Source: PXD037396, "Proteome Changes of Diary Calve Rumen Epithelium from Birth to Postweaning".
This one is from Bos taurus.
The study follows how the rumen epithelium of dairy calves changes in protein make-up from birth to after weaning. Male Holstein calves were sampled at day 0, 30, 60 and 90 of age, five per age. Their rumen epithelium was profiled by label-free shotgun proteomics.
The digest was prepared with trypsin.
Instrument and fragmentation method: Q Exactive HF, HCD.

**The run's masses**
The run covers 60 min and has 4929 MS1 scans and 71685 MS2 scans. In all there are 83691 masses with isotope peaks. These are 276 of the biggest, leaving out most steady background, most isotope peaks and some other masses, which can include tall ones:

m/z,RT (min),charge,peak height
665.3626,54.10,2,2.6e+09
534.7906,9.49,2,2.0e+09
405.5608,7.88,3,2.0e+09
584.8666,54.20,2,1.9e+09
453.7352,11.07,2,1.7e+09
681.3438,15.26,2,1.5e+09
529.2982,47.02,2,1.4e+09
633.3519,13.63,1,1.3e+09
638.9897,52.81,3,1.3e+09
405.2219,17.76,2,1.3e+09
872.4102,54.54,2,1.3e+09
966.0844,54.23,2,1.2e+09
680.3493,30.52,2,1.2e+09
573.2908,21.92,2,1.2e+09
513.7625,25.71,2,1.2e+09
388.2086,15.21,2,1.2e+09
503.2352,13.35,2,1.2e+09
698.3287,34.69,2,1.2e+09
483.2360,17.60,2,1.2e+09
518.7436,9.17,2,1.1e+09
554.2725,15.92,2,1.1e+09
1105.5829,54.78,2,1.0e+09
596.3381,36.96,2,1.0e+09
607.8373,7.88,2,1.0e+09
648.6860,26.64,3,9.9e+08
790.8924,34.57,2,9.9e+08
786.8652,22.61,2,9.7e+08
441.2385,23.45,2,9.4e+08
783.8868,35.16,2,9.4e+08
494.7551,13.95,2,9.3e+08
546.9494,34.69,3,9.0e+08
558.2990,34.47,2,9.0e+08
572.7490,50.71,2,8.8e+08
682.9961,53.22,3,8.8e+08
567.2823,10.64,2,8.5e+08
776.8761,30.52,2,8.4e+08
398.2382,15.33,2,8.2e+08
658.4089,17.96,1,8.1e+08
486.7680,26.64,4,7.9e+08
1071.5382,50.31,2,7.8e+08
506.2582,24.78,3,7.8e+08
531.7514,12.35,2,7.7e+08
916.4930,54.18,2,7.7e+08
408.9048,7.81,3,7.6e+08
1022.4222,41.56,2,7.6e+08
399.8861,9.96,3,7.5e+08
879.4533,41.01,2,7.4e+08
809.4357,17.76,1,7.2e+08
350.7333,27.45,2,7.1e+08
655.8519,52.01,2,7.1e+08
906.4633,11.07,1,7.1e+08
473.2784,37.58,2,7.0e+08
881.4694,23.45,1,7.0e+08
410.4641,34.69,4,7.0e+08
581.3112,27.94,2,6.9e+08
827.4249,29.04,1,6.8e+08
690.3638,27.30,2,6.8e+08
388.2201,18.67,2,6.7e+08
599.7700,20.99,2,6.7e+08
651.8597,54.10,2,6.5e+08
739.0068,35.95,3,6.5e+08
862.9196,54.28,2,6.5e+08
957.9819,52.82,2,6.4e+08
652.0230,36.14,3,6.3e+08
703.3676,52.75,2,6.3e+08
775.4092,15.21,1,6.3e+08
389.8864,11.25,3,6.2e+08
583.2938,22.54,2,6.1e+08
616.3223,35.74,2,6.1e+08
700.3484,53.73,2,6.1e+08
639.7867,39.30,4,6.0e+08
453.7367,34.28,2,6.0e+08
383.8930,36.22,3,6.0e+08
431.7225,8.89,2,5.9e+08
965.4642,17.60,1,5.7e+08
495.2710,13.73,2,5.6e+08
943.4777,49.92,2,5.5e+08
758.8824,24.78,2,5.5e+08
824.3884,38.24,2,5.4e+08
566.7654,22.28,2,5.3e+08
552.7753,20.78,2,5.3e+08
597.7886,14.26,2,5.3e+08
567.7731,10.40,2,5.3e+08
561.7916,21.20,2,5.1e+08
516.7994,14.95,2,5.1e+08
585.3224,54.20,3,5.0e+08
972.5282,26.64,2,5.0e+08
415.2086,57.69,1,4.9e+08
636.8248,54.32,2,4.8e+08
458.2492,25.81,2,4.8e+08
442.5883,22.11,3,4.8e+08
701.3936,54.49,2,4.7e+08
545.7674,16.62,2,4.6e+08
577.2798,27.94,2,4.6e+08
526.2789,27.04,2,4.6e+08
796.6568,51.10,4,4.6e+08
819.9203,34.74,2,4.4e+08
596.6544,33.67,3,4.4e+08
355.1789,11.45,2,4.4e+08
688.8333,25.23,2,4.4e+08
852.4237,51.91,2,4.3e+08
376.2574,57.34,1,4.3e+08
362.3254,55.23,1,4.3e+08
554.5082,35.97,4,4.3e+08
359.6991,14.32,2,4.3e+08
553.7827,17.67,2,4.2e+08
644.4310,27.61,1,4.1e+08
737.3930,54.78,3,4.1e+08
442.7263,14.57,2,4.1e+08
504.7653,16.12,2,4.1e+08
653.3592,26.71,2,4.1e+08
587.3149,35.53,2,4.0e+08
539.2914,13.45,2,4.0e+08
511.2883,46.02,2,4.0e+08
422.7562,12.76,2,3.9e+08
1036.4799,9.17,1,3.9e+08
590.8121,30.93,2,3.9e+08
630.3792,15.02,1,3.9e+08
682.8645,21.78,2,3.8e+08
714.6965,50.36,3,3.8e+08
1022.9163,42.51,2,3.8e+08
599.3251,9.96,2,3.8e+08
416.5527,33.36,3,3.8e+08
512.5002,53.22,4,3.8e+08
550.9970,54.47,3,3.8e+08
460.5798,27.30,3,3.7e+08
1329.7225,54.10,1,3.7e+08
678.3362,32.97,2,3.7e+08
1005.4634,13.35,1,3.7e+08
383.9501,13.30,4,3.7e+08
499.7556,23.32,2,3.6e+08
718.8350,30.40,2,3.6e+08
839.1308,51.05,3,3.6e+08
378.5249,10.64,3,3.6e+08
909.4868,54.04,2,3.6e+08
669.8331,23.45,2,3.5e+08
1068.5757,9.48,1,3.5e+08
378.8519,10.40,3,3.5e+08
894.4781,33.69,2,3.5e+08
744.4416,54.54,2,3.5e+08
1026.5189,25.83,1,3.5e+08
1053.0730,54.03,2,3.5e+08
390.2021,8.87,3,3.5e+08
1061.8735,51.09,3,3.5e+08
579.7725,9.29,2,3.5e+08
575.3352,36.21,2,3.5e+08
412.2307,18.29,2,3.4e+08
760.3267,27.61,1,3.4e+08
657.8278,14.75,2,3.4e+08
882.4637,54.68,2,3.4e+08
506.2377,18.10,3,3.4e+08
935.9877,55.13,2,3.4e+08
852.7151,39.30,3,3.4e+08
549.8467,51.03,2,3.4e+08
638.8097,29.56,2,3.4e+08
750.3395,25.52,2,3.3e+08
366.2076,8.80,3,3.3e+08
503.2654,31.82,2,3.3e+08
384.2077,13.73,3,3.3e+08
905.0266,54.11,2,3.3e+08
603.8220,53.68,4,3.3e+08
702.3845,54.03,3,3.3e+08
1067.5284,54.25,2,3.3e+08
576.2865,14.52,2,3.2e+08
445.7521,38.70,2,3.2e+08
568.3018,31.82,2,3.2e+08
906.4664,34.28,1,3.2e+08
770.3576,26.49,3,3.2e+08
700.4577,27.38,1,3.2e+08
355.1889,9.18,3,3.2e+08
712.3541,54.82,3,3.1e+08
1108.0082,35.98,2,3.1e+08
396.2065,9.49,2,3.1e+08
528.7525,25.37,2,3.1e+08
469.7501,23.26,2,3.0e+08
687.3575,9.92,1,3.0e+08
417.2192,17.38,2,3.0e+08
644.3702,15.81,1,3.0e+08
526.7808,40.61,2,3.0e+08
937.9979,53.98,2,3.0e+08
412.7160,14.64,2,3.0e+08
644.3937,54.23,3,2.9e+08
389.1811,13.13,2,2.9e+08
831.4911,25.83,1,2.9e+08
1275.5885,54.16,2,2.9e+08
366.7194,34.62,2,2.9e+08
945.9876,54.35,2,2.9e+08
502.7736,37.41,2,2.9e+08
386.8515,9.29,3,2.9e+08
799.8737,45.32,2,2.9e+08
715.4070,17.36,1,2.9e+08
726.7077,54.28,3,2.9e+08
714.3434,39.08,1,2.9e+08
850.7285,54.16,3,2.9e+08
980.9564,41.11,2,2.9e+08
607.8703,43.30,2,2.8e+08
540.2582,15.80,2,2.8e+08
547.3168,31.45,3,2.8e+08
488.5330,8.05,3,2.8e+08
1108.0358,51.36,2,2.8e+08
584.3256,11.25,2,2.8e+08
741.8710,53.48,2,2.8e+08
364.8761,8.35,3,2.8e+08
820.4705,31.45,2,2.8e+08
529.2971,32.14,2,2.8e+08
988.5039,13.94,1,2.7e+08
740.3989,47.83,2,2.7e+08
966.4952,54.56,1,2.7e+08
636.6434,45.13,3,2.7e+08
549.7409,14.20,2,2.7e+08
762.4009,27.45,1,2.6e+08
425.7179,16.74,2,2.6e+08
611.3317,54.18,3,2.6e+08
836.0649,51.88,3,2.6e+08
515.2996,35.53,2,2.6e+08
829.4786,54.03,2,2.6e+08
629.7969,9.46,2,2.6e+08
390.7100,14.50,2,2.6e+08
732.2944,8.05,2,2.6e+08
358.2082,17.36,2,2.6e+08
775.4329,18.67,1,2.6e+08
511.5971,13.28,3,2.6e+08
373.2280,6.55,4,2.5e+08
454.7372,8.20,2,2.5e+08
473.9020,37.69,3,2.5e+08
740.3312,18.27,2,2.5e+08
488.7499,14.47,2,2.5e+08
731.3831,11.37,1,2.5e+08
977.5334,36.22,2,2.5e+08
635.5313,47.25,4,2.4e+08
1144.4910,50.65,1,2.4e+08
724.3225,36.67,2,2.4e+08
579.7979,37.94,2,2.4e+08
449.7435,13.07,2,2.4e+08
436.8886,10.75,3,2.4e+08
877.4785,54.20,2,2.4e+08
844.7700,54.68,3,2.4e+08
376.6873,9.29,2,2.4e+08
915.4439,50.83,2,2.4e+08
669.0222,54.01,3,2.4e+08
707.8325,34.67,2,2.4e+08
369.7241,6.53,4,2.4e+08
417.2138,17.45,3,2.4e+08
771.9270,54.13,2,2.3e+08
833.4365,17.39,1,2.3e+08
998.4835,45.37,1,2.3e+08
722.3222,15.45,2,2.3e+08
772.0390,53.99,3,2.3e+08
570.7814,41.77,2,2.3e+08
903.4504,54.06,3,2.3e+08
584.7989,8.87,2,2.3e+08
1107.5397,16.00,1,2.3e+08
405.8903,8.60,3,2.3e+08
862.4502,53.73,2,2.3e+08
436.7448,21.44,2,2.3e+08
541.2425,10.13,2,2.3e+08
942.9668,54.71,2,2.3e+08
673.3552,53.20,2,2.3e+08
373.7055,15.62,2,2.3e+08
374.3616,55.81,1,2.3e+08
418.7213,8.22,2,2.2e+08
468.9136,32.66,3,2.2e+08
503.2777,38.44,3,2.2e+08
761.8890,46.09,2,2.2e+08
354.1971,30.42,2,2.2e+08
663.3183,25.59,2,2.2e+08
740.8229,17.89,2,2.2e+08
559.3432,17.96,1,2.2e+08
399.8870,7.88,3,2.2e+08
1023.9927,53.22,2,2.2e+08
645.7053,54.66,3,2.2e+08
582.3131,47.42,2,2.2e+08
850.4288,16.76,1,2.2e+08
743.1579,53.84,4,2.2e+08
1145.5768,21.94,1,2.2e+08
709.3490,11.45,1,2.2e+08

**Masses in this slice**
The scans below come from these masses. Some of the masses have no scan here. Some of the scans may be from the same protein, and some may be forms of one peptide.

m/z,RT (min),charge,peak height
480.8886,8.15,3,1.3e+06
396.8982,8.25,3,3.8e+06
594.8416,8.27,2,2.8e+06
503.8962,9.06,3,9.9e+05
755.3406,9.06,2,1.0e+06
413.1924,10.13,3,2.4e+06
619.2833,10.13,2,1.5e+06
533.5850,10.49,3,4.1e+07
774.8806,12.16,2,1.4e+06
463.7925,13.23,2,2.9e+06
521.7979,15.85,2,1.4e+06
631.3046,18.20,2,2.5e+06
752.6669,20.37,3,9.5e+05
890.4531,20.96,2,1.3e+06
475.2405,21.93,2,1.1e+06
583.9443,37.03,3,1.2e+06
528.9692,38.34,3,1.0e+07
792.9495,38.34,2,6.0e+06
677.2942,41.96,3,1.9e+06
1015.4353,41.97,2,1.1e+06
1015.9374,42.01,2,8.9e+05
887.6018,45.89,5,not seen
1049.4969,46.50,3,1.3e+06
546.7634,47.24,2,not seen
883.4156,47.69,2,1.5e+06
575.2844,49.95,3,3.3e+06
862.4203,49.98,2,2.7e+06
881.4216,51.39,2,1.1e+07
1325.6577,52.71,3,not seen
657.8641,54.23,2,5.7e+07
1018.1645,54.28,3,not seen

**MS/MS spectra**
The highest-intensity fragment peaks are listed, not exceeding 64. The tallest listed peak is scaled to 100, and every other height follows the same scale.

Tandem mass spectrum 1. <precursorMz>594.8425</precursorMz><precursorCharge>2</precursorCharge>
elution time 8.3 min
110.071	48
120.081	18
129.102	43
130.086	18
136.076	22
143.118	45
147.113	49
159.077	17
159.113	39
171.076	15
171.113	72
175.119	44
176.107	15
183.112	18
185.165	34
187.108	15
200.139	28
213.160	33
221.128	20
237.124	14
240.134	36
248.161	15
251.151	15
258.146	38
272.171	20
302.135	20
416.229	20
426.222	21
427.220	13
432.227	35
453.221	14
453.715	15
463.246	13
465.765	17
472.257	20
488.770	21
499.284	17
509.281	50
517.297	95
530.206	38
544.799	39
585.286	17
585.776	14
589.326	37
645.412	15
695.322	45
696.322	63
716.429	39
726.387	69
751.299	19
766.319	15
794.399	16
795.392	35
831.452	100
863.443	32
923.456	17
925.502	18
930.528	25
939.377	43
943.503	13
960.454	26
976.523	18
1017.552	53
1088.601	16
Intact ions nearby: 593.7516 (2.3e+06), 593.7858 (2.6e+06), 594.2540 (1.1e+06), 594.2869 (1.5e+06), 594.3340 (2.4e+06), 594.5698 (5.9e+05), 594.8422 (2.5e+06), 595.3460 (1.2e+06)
Match: VLLHHAANSVK [99%]
Source protein: Succinate-semialdehyde dehydrogenase (ALDH5A1, A0AAA9TXM1)
Interpreted peaks: 110.071 imm H | 129.102 y1-H2O | 130.086 y1-NH3 | 147.113 y1 | 185.165 a2 | 213.160 b2 | 432.227 y8++ | 463.246 b9-H2O++ | 472.257 b9++ | 488.770 y9++ | 589.326 y6 | 726.387 y7 | 863.443 y8 | 925.502 b9-H2O | 943.503 b9 | 976.523 y9

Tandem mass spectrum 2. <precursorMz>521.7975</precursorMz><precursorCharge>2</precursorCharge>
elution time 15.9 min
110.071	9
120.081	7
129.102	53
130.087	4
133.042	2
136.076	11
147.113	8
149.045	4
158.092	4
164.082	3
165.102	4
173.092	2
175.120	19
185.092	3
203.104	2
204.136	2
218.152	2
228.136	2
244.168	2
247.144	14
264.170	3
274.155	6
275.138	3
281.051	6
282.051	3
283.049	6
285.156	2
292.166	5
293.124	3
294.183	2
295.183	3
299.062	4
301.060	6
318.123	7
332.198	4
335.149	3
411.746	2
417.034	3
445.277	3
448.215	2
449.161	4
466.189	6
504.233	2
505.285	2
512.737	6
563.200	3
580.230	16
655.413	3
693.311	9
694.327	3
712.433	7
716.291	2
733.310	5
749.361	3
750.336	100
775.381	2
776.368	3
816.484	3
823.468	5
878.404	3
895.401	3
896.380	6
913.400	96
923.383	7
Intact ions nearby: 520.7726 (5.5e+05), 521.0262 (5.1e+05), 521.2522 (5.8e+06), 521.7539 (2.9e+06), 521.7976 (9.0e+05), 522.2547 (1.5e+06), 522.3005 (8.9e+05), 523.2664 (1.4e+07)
Match: TTQGPLINAK [90%]
Source protein: Succinate-semialdehyde dehydrogenase (ALDH5A1, A0AAA9TXM1)
Interpreted peaks: 129.102 y1-H2O | 130.087 y1-NH3 | 147.113 y1 | 185.092 b2-H2O | 203.104 b2 | 218.152 y2 | 332.198 y3 | 445.277 y4 | 655.413 y6 | 712.433 y7 | 823.468 y8-NH3

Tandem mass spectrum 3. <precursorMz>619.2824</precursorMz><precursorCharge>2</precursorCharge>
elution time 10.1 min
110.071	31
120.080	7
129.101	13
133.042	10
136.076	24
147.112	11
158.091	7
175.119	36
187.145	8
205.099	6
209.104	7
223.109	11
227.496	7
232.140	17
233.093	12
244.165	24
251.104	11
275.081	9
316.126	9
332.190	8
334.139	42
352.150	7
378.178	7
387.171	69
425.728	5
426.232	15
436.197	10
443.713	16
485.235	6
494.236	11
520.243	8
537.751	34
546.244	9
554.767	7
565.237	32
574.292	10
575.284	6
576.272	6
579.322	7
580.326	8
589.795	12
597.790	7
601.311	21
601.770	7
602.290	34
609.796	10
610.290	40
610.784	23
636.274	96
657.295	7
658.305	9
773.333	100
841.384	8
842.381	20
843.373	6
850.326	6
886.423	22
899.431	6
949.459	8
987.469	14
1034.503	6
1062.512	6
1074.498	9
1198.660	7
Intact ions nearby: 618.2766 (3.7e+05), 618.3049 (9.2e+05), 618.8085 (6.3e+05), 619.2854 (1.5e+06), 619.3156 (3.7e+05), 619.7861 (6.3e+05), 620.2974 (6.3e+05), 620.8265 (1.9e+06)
Match: YSTLHAEC[Carbamidomethyl]TR [99%]
Source protein: Microtubule actin crosslinking factor 1 (MACF1, A0AAA9T0L5)
Interpreted peaks: 110.071 imm H | 133.042 imm C(cam) | 136.076 imm Y | 158.091 y1-NH3 | 175.119 y1 | 209.104 int. HA | 223.109 a2 | 233.093 b2-H2O | 251.104 b2 | 334.139 b3-H2O | 352.150 b3 | 387.171 y6++ | 436.197 y3 | 443.713 y7++ | 485.235 y8-H2O++ | 494.236 y8++ | 537.751 y9++ | 565.237 y4 | 602.290 b5 | 610.290 precursor-H2O++ | 636.274 y5 | 773.333 y6 | 886.423 y7 | 987.469 y8 | 1074.498 y9

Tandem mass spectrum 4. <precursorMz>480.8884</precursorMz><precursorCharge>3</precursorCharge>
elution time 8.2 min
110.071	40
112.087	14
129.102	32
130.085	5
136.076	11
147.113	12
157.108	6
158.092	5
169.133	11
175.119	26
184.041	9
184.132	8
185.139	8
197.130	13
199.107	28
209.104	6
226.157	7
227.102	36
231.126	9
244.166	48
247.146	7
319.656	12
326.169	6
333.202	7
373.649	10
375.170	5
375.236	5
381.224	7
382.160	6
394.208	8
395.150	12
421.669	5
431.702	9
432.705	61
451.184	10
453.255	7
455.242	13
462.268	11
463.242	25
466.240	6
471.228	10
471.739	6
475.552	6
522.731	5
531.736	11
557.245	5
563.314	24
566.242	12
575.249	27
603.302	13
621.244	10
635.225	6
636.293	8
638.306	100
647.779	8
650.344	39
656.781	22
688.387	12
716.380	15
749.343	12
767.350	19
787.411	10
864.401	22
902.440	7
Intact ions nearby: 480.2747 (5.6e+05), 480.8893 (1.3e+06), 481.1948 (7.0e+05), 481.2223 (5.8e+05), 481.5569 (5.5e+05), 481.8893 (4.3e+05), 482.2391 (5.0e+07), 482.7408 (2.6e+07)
Match: KYSC[Carbamidomethyl]DHSTSLSR [99%]
Source protein: Microtubule actin crosslinking factor 1 (MACF1, A0AAA9T0L5)
Interpreted peaks: 110.071 imm H | 112.087 imm R-NH3 | 136.076 imm Y | 157.108 y1-H2O | 158.092 y1-NH3 | 175.119 y1 | 375.236 y3 | 394.208 y7++ | 462.268 y4 | 522.731 y9-H2O++ | 531.736 y9++ | 563.314 y5 | 566.242 y10-H2O++ | 575.249 y10++ | 647.779 y11-H2O++ | 650.344 y6 | 656.781 y11++ | 787.411 y7 | 902.440 y8

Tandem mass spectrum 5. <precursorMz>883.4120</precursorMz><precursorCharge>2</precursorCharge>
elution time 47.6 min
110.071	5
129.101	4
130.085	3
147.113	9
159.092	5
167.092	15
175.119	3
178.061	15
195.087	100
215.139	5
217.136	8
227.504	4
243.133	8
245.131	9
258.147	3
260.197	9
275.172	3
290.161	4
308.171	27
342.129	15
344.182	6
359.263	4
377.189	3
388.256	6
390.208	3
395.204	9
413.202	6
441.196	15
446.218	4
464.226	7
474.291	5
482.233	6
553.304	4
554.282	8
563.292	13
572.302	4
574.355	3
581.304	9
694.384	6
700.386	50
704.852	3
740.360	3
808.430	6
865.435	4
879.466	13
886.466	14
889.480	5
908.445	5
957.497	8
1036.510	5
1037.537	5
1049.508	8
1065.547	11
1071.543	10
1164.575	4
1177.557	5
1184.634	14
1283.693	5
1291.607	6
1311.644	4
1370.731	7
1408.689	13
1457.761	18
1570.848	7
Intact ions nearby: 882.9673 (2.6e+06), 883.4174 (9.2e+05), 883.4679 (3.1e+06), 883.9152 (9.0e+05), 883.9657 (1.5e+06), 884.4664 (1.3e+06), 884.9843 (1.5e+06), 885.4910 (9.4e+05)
Match: LETMNQC[Carbamidomethyl]WESVLQK [90%]
Source protein: Microtubule actin crosslinking factor 1 (MACF1, A0AAA9T0L5)
Interpreted peaks: 129.101 y1-H2O | 130.085 y1-NH3 | 147.113 y1 | 159.092 imm W | 215.139 a2 | 243.133 b2 | 258.147 y2-NH3 | 275.172 y2 | 344.182 b3 | 388.256 y3 | 574.355 y5 | 889.480 y7 | 1049.508 y8 | 1177.557 y9 | 1291.607 y10

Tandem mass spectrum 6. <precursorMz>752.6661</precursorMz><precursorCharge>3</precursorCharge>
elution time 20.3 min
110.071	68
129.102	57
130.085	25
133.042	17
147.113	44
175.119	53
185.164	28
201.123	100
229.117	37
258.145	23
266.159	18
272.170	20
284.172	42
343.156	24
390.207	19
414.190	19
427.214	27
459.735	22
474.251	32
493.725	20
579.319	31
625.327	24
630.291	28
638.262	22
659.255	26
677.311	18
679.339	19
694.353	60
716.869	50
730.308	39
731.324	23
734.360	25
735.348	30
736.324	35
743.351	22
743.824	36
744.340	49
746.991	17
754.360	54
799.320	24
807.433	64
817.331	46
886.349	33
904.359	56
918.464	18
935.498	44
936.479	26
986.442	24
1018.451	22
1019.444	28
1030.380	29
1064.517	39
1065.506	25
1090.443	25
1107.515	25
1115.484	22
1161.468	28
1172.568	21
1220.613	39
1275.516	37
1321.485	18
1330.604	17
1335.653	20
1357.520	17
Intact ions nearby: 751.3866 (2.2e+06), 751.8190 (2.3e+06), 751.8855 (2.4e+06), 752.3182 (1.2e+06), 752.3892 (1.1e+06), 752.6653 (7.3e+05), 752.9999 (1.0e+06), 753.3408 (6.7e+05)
Match: EREEDASSC[Carbamidomethyl]QEQLDEFRK [99%]
Source protein: Microtubule actin crosslinking factor 1 (MACF1, A0AAA9T0L5)
Interpreted peaks: 129.102 y1-H2O | 130.085 y1-NH3 | 133.042 imm C(cam) | 147.113 y1 | 459.735 y7-NH3++ | 579.319 y4 | 659.255 b5 | 694.353 y5 | 730.308 b6 | 746.991 precursor-NH3+++ | 799.320 b7-H2O | 807.433 y6 | 817.331 b7 | 886.349 b8-H2O | 904.359 b8 | 918.464 y7-NH3 | 935.498 y7 | 1064.517 y8 | 1321.485 b11

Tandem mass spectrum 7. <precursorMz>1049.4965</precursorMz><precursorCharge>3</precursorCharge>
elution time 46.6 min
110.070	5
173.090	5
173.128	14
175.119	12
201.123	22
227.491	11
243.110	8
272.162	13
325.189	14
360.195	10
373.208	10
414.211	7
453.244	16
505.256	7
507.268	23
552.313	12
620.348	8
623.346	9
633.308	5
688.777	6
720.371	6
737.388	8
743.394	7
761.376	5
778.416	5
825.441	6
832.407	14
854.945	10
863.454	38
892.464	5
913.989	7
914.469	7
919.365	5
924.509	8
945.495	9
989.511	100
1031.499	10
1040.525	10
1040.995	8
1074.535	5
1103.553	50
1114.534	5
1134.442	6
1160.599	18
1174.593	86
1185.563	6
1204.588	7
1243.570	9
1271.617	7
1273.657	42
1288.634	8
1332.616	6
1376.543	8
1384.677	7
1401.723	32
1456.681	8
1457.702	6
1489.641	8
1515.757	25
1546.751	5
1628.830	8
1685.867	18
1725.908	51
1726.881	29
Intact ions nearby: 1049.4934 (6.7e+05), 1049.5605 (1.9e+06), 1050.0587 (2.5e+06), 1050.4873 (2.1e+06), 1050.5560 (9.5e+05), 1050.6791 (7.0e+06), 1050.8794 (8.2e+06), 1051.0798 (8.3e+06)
Match: TYHDLC[Carbamidomethyl]EGSANQLQQLQSQLAQQTEQK [90%]
Source protein: Microtubule actin crosslinking factor 1 (MACF1, A0AAA9T0L5)
Interpreted peaks: 110.070 imm H | 505.256 y4 | 633.308 y5 | 688.777 b12++ | 761.376 y6 | 832.407 y7 | 919.365 b7 | 945.495 y8 | 1134.442 b10 | 1160.599 y10 | 1271.617 y11-NH3 | 1288.634 y11 | 1376.543 b12 | 1384.677 y12-NH3 | 1401.723 y12 | 1489.641 b13

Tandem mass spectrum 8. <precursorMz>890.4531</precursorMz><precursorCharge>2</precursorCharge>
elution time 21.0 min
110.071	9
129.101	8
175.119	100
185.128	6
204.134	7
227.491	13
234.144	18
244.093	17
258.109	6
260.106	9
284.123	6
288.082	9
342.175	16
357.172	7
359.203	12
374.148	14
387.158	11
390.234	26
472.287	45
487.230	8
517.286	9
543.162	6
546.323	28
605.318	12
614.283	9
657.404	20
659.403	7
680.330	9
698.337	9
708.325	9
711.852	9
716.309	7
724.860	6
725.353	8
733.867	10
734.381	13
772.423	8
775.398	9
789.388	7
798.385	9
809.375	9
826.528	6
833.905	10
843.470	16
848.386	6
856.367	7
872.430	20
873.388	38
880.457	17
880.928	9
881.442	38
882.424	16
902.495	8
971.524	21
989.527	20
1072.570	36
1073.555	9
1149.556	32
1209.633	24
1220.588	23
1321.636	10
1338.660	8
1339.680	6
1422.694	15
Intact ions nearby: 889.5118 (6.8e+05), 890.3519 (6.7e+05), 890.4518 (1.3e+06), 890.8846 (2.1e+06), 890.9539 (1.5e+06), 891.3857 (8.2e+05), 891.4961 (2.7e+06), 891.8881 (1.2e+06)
Match: IAEQEHTQADLQQLR [99%]
Source protein: Microtubule actin crosslinking factor 1 (MACF1, A0AAA9T0L5)
Interpreted peaks: 110.071 imm H | 175.119 y1 | 185.128 b2 | 357.172 int. DLQ | 605.318 y10++ | 657.404 y5 | 680.330 a6 | 708.325 b6 | 724.860 y12-H2O++ | 725.353 y12-NH3++ | 733.867 y12++ | 772.423 y6 | 789.388 y13-H2O++ | 798.385 y13++ | 809.375 b7 | 833.905 y14++ | 843.470 y7 | 881.442 precursor-H2O++ | 971.524 y8 | 1072.570 y9 | 1209.633 y10 | 1321.636 y11-NH3 | 1338.660 y11

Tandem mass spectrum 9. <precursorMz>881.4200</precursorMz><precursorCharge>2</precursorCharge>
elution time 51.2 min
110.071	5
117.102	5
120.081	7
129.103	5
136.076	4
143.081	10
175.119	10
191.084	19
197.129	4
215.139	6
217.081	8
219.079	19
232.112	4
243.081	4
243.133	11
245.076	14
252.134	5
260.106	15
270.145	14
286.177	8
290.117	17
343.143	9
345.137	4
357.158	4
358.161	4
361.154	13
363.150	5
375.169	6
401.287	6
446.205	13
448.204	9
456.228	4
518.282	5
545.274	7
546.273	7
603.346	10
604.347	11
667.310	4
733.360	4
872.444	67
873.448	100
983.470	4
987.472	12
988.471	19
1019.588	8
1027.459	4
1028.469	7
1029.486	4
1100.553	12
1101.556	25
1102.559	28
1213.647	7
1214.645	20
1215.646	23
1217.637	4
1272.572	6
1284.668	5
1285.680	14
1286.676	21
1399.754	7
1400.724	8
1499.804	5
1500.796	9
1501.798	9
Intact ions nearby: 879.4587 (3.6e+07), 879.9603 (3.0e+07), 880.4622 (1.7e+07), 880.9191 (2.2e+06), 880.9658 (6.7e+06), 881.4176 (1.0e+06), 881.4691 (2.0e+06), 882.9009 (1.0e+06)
Match: KNYFSELTMELEEK picked at isotope +1 [35%]; else KN[Deamidated]YFSELTMELEEK [15%]
Deamidation and a 13C precursor both add about 1 Da.
Source protein: Microtubule actin crosslinking factor 1 (MACF1, A0AAA9T0L5), if the peptide is right
Interpreted peaks (top candidate): 120.081 imm F | 129.103 y1-H2O | 136.076 imm Y | 518.282 y4 | 983.470 b8

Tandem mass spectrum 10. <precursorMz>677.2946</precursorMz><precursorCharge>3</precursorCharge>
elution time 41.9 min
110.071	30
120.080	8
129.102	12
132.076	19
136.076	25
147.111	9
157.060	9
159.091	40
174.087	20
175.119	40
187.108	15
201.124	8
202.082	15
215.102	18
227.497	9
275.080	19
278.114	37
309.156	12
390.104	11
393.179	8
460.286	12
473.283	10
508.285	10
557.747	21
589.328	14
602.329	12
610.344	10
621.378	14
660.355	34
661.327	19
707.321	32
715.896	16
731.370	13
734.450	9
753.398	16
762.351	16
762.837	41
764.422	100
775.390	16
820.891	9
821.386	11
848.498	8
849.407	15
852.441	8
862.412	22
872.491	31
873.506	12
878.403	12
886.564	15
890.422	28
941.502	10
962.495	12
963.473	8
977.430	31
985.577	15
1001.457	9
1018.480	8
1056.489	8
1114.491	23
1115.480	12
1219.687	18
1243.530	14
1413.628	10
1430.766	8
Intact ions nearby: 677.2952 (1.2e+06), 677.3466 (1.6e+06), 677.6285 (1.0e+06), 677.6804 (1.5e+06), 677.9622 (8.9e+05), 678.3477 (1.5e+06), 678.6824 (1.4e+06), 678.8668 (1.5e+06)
Match: NC[Carbamidomethyl]DVQGLEHDMEEINAR [99%]
Source protein: Microtubule actin crosslinking factor 1 (MACF1, A0AAA9T0L5)
Interpreted peaks: 110.071 imm H | 175.119 y1 | 275.080 b2 | 390.104 b3 | 473.283 y4 | 557.747 y9++ | 602.329 y5 | 707.321 y12++ | 731.370 y6 | 762.351 y13-H2O++ | 762.837 y13-NH3++ | 820.891 y14++ | 821.386 y14++ 13C | 862.412 y7 | 878.403 y15++ | 977.430 y8 | 1114.491 y9 | 1243.530 y10 | 1413.628 y12
Probable co-eluting peptide: SAIVHLINYQDDAELATR (3+), giving 460.286 y4 | 508.285 b5 | 589.328 y5 | 734.450 b7 | 775.390 y7 | 848.498 b8 | 890.422 y8 | 1018.480 y9

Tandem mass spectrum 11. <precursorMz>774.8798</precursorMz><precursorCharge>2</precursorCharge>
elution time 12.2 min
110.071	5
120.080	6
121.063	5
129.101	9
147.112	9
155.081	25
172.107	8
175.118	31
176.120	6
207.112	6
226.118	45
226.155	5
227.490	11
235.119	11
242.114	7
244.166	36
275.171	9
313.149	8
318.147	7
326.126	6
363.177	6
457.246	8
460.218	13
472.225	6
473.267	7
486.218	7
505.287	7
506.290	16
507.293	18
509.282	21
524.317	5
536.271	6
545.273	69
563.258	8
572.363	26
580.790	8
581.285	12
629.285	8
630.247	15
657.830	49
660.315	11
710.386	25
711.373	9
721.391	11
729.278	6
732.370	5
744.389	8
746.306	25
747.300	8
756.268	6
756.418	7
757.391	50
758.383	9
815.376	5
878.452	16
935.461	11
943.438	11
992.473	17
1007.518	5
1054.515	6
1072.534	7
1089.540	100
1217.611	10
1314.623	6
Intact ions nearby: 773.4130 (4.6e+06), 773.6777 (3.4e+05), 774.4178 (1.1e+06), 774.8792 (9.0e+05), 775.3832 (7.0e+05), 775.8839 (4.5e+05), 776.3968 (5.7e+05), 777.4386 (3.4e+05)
Match: FSPGAPGGPGSQPHQK [99%]
Source protein: Zyxin (ZYX, F6PUM3)
Interpreted peaks: 110.071 imm H | 120.080 imm F | 129.101 y1-H2O | 147.112 y1 | 207.112 a2 | 226.118 int. PGA | 242.114 int. SPG | 275.171 y2 | 313.149 int. SQP | 363.177 int. QPH | 460.218 b5 | 509.282 y4 | 536.271 y11-H2O++ | 545.273 y11++ | 580.790 y12++ | 629.285 b14-NH3++ | 657.830 y14++ | 878.452 y8 | 935.461 y9 | 1089.540 y11

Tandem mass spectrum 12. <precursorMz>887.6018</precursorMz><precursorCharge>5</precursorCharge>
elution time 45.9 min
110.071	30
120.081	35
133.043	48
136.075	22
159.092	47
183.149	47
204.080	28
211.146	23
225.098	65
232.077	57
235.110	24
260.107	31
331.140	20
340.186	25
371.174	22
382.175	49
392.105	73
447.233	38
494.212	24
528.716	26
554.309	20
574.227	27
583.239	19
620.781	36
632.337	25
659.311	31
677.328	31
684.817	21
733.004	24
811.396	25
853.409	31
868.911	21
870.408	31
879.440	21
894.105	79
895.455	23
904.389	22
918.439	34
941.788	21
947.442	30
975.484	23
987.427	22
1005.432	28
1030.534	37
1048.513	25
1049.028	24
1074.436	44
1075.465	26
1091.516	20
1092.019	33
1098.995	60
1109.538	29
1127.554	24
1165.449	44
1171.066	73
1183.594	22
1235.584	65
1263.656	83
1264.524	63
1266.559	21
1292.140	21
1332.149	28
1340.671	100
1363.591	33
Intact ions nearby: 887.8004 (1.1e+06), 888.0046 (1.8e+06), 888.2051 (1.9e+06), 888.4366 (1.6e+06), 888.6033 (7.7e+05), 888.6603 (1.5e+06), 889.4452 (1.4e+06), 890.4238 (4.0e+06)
Match: AYHPQC[Carbamidomethyl]FTC[Carbamidomethyl]VVC[Carbamidomethyl]AC[Carbamidomethyl]PLEGTSFIVDQANRPHC[Carbamidomethyl]VPDYHK [99%]
Source protein: Zyxin (ZYX, F6PUM3)
Interpreted peaks: 110.071 imm H | 120.081 imm F | 133.043 imm C(cam) | 136.075 imm Y | 183.149 int. PL-CO | 204.080 int. C[Carbamidomethyl]A-CO | 211.146 int. PL | 232.077 int. C[Carbamidomethyl]A | 235.110 b2 | 260.107 int. C[Carbamidomethyl]V | 340.186 int. PLE | 371.174 int. C[Carbamidomethyl]PL | 392.105 int. C[Carbamidomethyl]AC[Carbamidomethyl] | 447.233 y3 | 494.212 b8-H2O++ | 574.227 b9-H2O++ | 583.239 b9++ | 659.311 y5 | 811.396 y13++ | 868.911 y14++ | 894.105 y23+++ | 904.389 b7 | 918.439 y15++ | 947.442 y24+++ | 987.427 b8-H2O | 1005.432 b8 | 1048.513 y17++ | 1092.019 y18++ | 1165.449 b9 | 1171.066 y20++ | 1235.584 y21++ | 1264.524 b10 | 1292.140 y22++ | 1332.149 y23-NH3++ | 1340.671 y23++ | 1363.591 b11

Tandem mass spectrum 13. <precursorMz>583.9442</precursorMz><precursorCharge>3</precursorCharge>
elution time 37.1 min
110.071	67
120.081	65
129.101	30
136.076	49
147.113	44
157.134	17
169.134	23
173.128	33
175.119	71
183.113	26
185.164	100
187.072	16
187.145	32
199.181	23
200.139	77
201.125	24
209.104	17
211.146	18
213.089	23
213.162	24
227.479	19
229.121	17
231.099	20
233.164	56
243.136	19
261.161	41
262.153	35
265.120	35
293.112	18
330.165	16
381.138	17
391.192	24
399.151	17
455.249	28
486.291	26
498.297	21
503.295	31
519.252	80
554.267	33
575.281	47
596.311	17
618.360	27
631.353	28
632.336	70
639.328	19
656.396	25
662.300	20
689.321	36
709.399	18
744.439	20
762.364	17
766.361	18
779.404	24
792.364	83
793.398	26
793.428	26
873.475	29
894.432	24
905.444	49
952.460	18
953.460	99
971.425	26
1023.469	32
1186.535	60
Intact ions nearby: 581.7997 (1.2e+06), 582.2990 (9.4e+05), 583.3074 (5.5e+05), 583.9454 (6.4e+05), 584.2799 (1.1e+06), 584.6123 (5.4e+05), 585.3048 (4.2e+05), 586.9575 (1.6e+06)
Match: NLQAHYEDFLQESR [99%]
Source protein: Microtubule actin crosslinking factor 1 (MACF1, A0AAA9T0L5)
Interpreted peaks: 110.071 imm H | 120.081 imm F | 136.076 imm Y | 175.119 y1 | 200.139 a2 | 262.153 y2 | 391.192 y3 | 519.252 y4 | 632.336 y5 | 662.300 y10++ | 779.404 y6 | 894.432 y7 | 971.425 b8 | 1023.469 y8 | 1186.535 y9

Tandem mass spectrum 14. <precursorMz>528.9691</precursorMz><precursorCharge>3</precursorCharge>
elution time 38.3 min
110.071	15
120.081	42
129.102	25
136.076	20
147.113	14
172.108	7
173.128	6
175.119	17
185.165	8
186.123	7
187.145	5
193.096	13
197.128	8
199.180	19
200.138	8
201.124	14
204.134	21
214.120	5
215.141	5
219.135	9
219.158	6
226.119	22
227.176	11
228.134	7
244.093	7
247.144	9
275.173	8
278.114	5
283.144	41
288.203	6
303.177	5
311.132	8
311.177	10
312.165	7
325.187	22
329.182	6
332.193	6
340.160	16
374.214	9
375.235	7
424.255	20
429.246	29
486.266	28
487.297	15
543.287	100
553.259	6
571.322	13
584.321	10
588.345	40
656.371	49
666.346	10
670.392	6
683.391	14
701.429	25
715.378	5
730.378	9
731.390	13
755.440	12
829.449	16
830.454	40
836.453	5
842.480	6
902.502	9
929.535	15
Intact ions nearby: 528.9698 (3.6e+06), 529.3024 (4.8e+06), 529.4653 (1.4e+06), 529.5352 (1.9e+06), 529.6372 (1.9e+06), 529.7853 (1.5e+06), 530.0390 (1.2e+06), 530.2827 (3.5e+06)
Match: MKPQVVFVLGGPGAGK [99%]
Source protein: UMP-CMP kinase (CMPK1, Q2KIW9)
Interpreted peaks: 120.081 imm F | 129.102 y1-H2O | 147.113 y1 | 186.123 y2-H2O | 200.138 int. QV-CO | 204.134 y2 | 226.119 int. PQ | 228.134 int. QV | 247.144 int. VF | 275.173 y3 | 325.187 int. PQV | 332.193 y4 | 424.255 int. PQVV | 429.246 y5 | 486.266 y6 | 543.287 y7 | 571.322 int. PQVVF | 584.321 b5 | 656.371 y8 | 670.392 int. PQVVFV | 683.391 b6 | 755.440 y9 | 830.454 b7 | 902.502 y10 | 929.535 b8
Probable co-eluting peptide: EGGLLTLAGAR (2+), giving 175.119 y1 | 244.093 b3 | 303.177 y3 | 374.214 y4 | 487.297 y5 | 588.345 y6 | 701.429 y7

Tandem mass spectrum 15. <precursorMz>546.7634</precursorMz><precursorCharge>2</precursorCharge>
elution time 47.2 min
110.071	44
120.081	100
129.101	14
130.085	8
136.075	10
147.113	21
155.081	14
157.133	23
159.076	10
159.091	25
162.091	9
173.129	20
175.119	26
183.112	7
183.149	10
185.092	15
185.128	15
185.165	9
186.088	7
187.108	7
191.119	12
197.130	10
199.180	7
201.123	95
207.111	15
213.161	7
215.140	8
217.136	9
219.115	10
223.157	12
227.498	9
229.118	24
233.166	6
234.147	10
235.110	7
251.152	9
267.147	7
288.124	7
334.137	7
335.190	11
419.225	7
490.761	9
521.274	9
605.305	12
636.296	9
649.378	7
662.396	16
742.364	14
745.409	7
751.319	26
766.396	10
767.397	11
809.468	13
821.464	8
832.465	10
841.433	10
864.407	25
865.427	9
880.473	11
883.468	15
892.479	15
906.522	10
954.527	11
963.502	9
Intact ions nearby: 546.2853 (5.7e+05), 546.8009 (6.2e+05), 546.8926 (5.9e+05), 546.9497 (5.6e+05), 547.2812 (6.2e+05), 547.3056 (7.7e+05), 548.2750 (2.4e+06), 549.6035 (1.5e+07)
Match: DLLDDWTSK [99%]
Source protein: Microtubule actin crosslinking factor 1 (MACF1, A0AAA9T0L5)
Interpreted peaks: 129.101 y1-H2O | 130.085 y1-NH3 | 147.113 y1 | 159.091 imm W | 201.123 a2 | 229.118 b2 | 234.147 y2 | 335.190 y3 | 521.274 y4 | 636.296 y5 | 751.319 y6 | 864.407 y7
Probable co-eluting peptide: FSAELHLVHWNSAK (3+), giving 419.225 y4 | 605.305 y5 | 742.364 y6 | 841.433 y7

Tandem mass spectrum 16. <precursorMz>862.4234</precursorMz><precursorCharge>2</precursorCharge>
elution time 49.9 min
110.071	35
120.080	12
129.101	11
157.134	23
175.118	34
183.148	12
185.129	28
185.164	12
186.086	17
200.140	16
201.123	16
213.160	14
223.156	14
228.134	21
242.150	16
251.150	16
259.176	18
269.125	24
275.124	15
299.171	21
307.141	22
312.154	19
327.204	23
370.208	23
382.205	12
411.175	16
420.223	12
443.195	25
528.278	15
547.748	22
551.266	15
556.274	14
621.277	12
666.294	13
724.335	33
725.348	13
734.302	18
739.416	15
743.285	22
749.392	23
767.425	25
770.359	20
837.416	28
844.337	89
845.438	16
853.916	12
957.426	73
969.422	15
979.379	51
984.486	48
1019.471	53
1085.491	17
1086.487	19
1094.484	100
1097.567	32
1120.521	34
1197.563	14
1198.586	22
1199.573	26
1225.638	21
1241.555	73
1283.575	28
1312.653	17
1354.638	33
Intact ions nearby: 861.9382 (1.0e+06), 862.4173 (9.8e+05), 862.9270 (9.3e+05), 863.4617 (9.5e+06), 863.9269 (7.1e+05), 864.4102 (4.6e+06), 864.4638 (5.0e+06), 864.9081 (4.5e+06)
Match: ALGQLFHITC[Carbamidomethyl]FTC[Carbamidomethyl]R [99%]
Source protein: Zyxin (ZYX, F6PUM3)
Interpreted peaks: 110.071 imm H | 120.080 imm F | 157.134 a2 | 175.118 y1 | 185.129 b2 | 186.086 int. GQ | 223.156 int. HI-CO | 242.150 b3 | 251.150 int. HI | 299.171 int. LGQ | 370.208 b4 | 547.748 y8++ | 621.277 y9++ | 743.285 y5 | 767.425 b7 | 770.359 y12++ | 844.337 y6 | 853.916 precursor-NH3++ | 957.426 y7 | 1094.484 y8 | 1241.555 y9 | 1354.638 y10

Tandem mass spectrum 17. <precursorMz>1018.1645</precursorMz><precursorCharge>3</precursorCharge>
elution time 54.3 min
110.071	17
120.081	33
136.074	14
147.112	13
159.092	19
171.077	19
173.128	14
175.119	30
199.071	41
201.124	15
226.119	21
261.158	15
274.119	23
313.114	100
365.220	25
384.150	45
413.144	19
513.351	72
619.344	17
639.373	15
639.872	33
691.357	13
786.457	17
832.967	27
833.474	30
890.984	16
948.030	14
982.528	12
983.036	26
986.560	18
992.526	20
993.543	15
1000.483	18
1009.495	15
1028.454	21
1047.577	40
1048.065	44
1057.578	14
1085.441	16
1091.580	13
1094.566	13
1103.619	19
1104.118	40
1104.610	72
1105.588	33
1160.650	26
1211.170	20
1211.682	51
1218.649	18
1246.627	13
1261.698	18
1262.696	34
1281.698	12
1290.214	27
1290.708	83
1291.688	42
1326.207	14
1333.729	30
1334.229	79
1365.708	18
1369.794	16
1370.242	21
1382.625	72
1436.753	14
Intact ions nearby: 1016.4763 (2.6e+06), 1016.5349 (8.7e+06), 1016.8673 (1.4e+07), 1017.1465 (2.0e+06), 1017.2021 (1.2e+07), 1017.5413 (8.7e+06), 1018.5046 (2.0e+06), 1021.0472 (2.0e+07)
Match: HYPANAC[Carbamidomethyl]LTPIC[Carbamidomethyl]SLYGAAVTTVEGIGSTK picked at isotope +1 [60%]; else AGVSSGTNGAASASMLDGPSTSSTIRTRNAAR picked at isotope +1 [10%]
Different peptides fit this precursor.
Source protein: Aldehyde oxidase 1 (AOX1, P48034), if the peptide is right
Interpreted peaks (top candidate): 110.071 imm H | 136.074 imm Y | 147.112 y1 | 159.092 y3-H2O++ | 691.357 y7 | 992.526 y10 | 1028.454 b9 | 1091.580 y11

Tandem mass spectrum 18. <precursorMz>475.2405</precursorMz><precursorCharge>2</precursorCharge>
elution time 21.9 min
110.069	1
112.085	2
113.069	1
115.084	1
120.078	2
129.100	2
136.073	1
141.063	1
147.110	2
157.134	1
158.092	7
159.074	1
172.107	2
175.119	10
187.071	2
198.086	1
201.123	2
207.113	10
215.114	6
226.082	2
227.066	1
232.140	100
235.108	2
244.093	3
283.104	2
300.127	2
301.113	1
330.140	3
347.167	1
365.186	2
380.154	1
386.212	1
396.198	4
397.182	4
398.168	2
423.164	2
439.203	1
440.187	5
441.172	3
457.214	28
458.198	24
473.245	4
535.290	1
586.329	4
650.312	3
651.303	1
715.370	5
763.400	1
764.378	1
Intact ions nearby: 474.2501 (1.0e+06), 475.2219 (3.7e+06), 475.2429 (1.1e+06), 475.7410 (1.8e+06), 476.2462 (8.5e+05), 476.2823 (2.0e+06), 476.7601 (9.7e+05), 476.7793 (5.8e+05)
Match: ADLDAVSMK [85%]
Source protein: Microtubule actin crosslinking factor 1 (MACF1, A0AAA9T0L5)
Interpreted peaks: 147.110 y1 | 159.074 a2 | 187.071 b2 | 365.186 y3 | 535.290 y5 | 650.312 y6 | 763.400 y7
Probable co-eluting peptide: SFEISPNR (2+), giving 175.119 y1 | 235.108 b2 | 386.212 y3 | 473.245 y4 | 586.329 y5 | 715.370 y6

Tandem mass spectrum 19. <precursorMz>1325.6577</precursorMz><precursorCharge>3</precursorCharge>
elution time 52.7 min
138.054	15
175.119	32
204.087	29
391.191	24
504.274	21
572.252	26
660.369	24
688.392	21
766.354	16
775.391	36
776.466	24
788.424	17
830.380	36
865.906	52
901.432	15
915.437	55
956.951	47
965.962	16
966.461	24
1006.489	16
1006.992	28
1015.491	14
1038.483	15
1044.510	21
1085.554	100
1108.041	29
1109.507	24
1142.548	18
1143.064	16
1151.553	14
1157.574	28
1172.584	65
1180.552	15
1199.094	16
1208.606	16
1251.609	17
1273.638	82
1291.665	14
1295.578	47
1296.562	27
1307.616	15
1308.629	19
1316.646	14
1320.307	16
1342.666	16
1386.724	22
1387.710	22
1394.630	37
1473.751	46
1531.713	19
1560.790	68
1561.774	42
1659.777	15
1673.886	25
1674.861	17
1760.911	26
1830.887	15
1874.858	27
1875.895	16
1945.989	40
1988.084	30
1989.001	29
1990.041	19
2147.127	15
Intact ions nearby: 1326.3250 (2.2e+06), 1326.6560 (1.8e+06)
Match: ALEEEIESHAADVHQAVTVGQSLSSLTSPAEQGVLSER [99%]
Source protein: Microtubule actin crosslinking factor 1 (MACF1, A0AAA9T0L5)
Interpreted peaks: 175.119 y1 | 391.191 y3 | 504.274 y4 | 572.252 b5 | 660.369 y6 | 766.354 b14++ | 788.424 y7 | 830.380 b15++ | 865.906 b16++ | 901.432 b8 | 915.437 b17++ | 956.951 b18-H2O++ | 965.962 b18++ | 966.461 b18++ 13C | 1006.489 b19-H2O++ | 1006.992 b19-NH3++ | 1015.491 b19++ | 1038.483 b9 | 1085.554 y10 | 1108.041 b21++ | 1109.507 b10 | 1142.548 b22-H2O++ | 1151.553 b22++ | 1172.584 y11 | 1180.552 b11 | 1199.094 b23-H2O++ | 1251.609 b24++ | 1273.638 y12 | 1295.578 b12 | 1342.666 b26-H2O++ | 1386.724 y13 | 1394.630 b13 | 1473.751 y14 | 1531.713 b14 | 1560.790 y15 | 1659.777 b15 | 1673.886 y16 | 1760.911 y17 | 1945.989 y19

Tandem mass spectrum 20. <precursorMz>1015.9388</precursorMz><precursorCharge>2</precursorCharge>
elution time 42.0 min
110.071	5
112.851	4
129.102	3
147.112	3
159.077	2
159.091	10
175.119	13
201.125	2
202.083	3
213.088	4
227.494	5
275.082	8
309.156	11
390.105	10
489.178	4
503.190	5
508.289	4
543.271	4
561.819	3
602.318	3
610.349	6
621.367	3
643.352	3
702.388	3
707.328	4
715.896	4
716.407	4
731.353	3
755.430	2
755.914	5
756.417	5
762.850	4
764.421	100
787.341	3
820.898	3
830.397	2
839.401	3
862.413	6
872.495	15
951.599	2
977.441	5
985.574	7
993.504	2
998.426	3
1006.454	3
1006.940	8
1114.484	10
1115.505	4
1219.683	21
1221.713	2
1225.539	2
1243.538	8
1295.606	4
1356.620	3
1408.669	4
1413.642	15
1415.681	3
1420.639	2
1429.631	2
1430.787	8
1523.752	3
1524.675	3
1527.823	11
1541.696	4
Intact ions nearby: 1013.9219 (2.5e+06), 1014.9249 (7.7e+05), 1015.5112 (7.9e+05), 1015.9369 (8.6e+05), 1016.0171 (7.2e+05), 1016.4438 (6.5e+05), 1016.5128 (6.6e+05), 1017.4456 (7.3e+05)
Match: NC[Carbamidomethyl]DVQGLEHDMEEINAR picked at isotope +1 [99%]
Source protein: Microtubule actin crosslinking factor 1 (MACF1, A0AAA9T0L5)
Interpreted peaks: 110.071 imm H | 175.119 y1 | 275.082 b2 | 390.105 b3 | 489.178 b4 | 503.190 int. C[Carbamidomethyl]DVQ | 602.318 y5 | 707.328 y12++ | 762.850 y13-NH3++ | 787.341 b7 | 820.898 y14++ | 862.413 y7 | 977.441 y8 | 1006.940 precursor-NH3++ | 1114.484 y9 | 1225.539 y10-H2O | 1243.538 y10 | 1356.620 y11 | 1413.642 y12 | 1524.675 y13-NH3 | 1541.696 y13

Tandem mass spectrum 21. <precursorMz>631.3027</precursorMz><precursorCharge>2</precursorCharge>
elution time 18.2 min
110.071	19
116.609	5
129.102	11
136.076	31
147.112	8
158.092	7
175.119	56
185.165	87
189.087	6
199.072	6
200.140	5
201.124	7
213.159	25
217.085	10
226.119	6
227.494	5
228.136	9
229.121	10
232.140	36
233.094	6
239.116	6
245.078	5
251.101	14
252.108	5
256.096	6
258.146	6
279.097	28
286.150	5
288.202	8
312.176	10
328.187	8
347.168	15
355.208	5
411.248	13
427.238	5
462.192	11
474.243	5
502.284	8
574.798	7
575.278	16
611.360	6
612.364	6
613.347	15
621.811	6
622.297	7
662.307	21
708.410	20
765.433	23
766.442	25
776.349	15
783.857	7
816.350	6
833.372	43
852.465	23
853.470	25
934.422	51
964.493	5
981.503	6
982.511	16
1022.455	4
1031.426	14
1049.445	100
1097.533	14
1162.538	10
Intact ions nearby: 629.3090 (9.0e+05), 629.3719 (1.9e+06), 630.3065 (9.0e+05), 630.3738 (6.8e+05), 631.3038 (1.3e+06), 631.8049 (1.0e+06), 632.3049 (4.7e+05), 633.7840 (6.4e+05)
Match: VLDTGNSLDDGR [99%]
Source protein: Microtubule actin crosslinking factor 1 (MACF1, A0AAA9T0L5)
Interpreted peaks: 158.092 y1-NH3 | 175.119 y1 | 185.165 a2 | 201.124 int. SL | 213.159 b2 | 232.140 y2 | 328.187 b3 | 347.168 y3 | 462.192 y4 | 575.278 y5 | 622.297 precursor-H2O++ | 662.307 y6 | 776.349 y7 | 816.350 y8-NH3 | 833.372 y8 | 934.422 y9 | 1031.426 y10-H2O | 1049.445 y10 | 1162.538 y11

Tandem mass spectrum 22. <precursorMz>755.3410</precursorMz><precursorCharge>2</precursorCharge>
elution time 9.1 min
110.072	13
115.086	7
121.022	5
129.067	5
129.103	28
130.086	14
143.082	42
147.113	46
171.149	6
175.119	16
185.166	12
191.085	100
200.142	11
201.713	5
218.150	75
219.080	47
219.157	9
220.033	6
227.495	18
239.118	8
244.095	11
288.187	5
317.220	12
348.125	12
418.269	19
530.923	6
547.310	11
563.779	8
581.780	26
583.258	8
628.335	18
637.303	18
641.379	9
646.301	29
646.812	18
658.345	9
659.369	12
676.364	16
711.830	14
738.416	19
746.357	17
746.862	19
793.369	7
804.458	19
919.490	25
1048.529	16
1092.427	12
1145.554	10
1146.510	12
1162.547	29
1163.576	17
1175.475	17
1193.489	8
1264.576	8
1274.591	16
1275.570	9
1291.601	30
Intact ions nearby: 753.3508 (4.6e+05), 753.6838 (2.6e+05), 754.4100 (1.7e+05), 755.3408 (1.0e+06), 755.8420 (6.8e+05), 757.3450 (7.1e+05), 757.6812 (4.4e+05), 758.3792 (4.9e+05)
Match: SMENEDKEETVAK [99%]
Source protein: Microtubule actin crosslinking factor 1 (MACF1, A0AAA9T0L5)
Interpreted peaks: 129.103 y1-H2O | 130.086 y1-NH3 | 147.113 y1 | 191.085 a2 | 200.142 y2-H2O | 218.150 y2 | 219.080 b2 | 244.095 int. EN | 317.220 y3 | 348.125 b3 | 418.269 y4 | 547.310 y5 | 581.780 y10++ | 637.303 y11-H2O++ | 646.301 y11++ | 658.345 y6-H2O | 676.364 y6 | 711.830 y12++ | 804.458 y7 | 919.490 y8 | 1048.529 y9 | 1092.427 b9 | 1145.554 y10-NH3 | 1162.547 y10 | 1175.475 b10-H2O | 1193.489 b10 | 1274.591 y11-NH3 | 1291.601 y11

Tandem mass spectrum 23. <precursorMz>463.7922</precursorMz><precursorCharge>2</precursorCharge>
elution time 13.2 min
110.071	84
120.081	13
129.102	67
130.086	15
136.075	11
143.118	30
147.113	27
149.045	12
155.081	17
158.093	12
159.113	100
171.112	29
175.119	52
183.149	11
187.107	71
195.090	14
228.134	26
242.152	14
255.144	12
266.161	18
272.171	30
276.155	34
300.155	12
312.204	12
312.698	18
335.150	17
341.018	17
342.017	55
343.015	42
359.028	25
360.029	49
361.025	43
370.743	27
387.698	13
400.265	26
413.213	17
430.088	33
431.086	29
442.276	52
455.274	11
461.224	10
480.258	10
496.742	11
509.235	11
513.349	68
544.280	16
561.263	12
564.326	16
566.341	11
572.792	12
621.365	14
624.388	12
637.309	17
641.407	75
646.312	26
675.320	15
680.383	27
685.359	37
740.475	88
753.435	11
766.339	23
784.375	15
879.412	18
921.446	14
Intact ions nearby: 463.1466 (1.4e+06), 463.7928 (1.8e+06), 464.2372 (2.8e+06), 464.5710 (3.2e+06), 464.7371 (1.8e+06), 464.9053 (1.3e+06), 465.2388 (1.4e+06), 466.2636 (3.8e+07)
Match: SVVQLKPR [99%]
Source protein: Microtubule actin crosslinking factor 1 (MACF1, A0AAA9T0L5)
Interpreted peaks: 158.093 y1-NH3 | 159.113 a2 | 175.119 y1 | 187.107 b2 | 255.144 y2-NH3 | 272.171 y2 | 370.743 y6++ | 400.265 y3 | 455.274 precursor-NH3++ | 513.349 y4 | 641.407 y5 | 740.475 y6

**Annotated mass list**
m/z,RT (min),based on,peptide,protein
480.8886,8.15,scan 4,KYSC[Carbamidomethyl]DHSTSLSR,MACF1
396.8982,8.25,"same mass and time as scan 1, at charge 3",VLLHHAANSVK,ALDH5A1
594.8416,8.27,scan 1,VLLHHAANSVK,ALDH5A1
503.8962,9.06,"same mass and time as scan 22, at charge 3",SMENEDKEETVAK,MACF1
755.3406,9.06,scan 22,SMENEDKEETVAK,MACF1
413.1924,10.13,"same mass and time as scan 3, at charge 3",YSTLHAEC[Carbamidomethyl]TR,MACF1
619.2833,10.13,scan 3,YSTLHAEC[Carbamidomethyl]TR,MACF1
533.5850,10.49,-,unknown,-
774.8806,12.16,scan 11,FSPGAPGGPGSQPHQK,ZYX
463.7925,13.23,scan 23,SVVQLKPR,MACF1
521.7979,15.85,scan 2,TTQGPLINAK,ALDH5A1
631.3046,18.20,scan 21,VLDTGNSLDDGR,MACF1
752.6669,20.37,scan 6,EREEDASSC[Carbamidomethyl]QEQLDEFRK,MACF1
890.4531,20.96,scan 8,IAEQEHTQADLQQLR,MACF1
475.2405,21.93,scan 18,ADLDAVSMK,MACF1
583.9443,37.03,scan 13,NLQAHYEDFLQESR,MACF1
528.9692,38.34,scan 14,MKPQVVFVLGGPGAGK,CMPK1
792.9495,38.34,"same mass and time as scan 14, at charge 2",MKPQVVFVLGGPGAGK,CMPK1
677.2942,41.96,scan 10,NC[Carbamidomethyl]DVQGLEHDMEEINAR,MACF1
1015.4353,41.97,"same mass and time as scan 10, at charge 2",NC[Carbamidomethyl]DVQGLEHDMEEINAR,MACF1
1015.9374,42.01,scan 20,NC[Carbamidomethyl]DVQGLEHDMEEINAR picked at isotope +1,MACF1
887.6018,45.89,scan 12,AYHPQC[Carbamidomethyl]FTC[Carbamidomethyl]VVC[Carbamidomethyl]AC[Carbamidomethyl]PLEGTSFIVDQANRPHC[Carbamidomethyl]VPDYHK,ZYX
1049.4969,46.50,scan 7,TYHDLC[Carbamidomethyl]EGSANQLQQLQSQLAQQTEQK,MACF1
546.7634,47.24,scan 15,DLLDDWTSK,MACF1
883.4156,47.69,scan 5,LETMNQC[Carbamidomethyl]WESVLQK,MACF1
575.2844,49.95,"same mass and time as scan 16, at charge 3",ALGQLFHITC[Carbamidomethyl]FTC[Carbamidomethyl]R,ZYX
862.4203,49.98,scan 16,ALGQLFHITC[Carbamidomethyl]FTC[Carbamidomethyl]R,ZYX
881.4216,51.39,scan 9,KNYFSELTMELEEK picked at isotope +1 (only a guess),"MACF1, if the peptide is right"
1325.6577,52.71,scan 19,ALEEEIESHAADVHQAVTVGQSLSSLTSPAEQGVLSER,MACF1
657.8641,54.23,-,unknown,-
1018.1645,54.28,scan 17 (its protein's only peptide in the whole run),HYPANAC[Carbamidomethyl]LTPIC[Carbamidomethyl]SLYGAAVTTVEGIGSTK picked at isotope +1 (uncertain),"AOX1, if the peptide is right (rests on one peptide)"

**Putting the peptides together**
- Scans 1 and 2: 2 peptides of Succinate-semialdehyde dehydrogenase (ALDH5A1, A0AAA9TXM1). These scans cover residues 282-292 and 369-378 of its 526 residues.
- Scans 3, 4, 5, 6, 7, 8, 10, 13, 15, 18, 19, 20, 21, 22 and 23: 14 peptides of Microtubule actin crosslinking factor 1 (MACF1, A0AAA9T0L5). These scans cover residues 844-855, 886-893, 1024-1037, 1067-1079, 1123-1146, 1549-1575, 3946-3957, 3977-3986, 4314-4331, 4368-4376, 5305-5321, 5495-5532 and 6409-6422 of its 7557 residues. Scan 9 may belong here too.
- Scans 11, 12 and 16: 3 peptides of Zyxin (ZYX, F6PUM3). These scans cover residues 321-336, 442-455 and 504-540 of its 612 residues.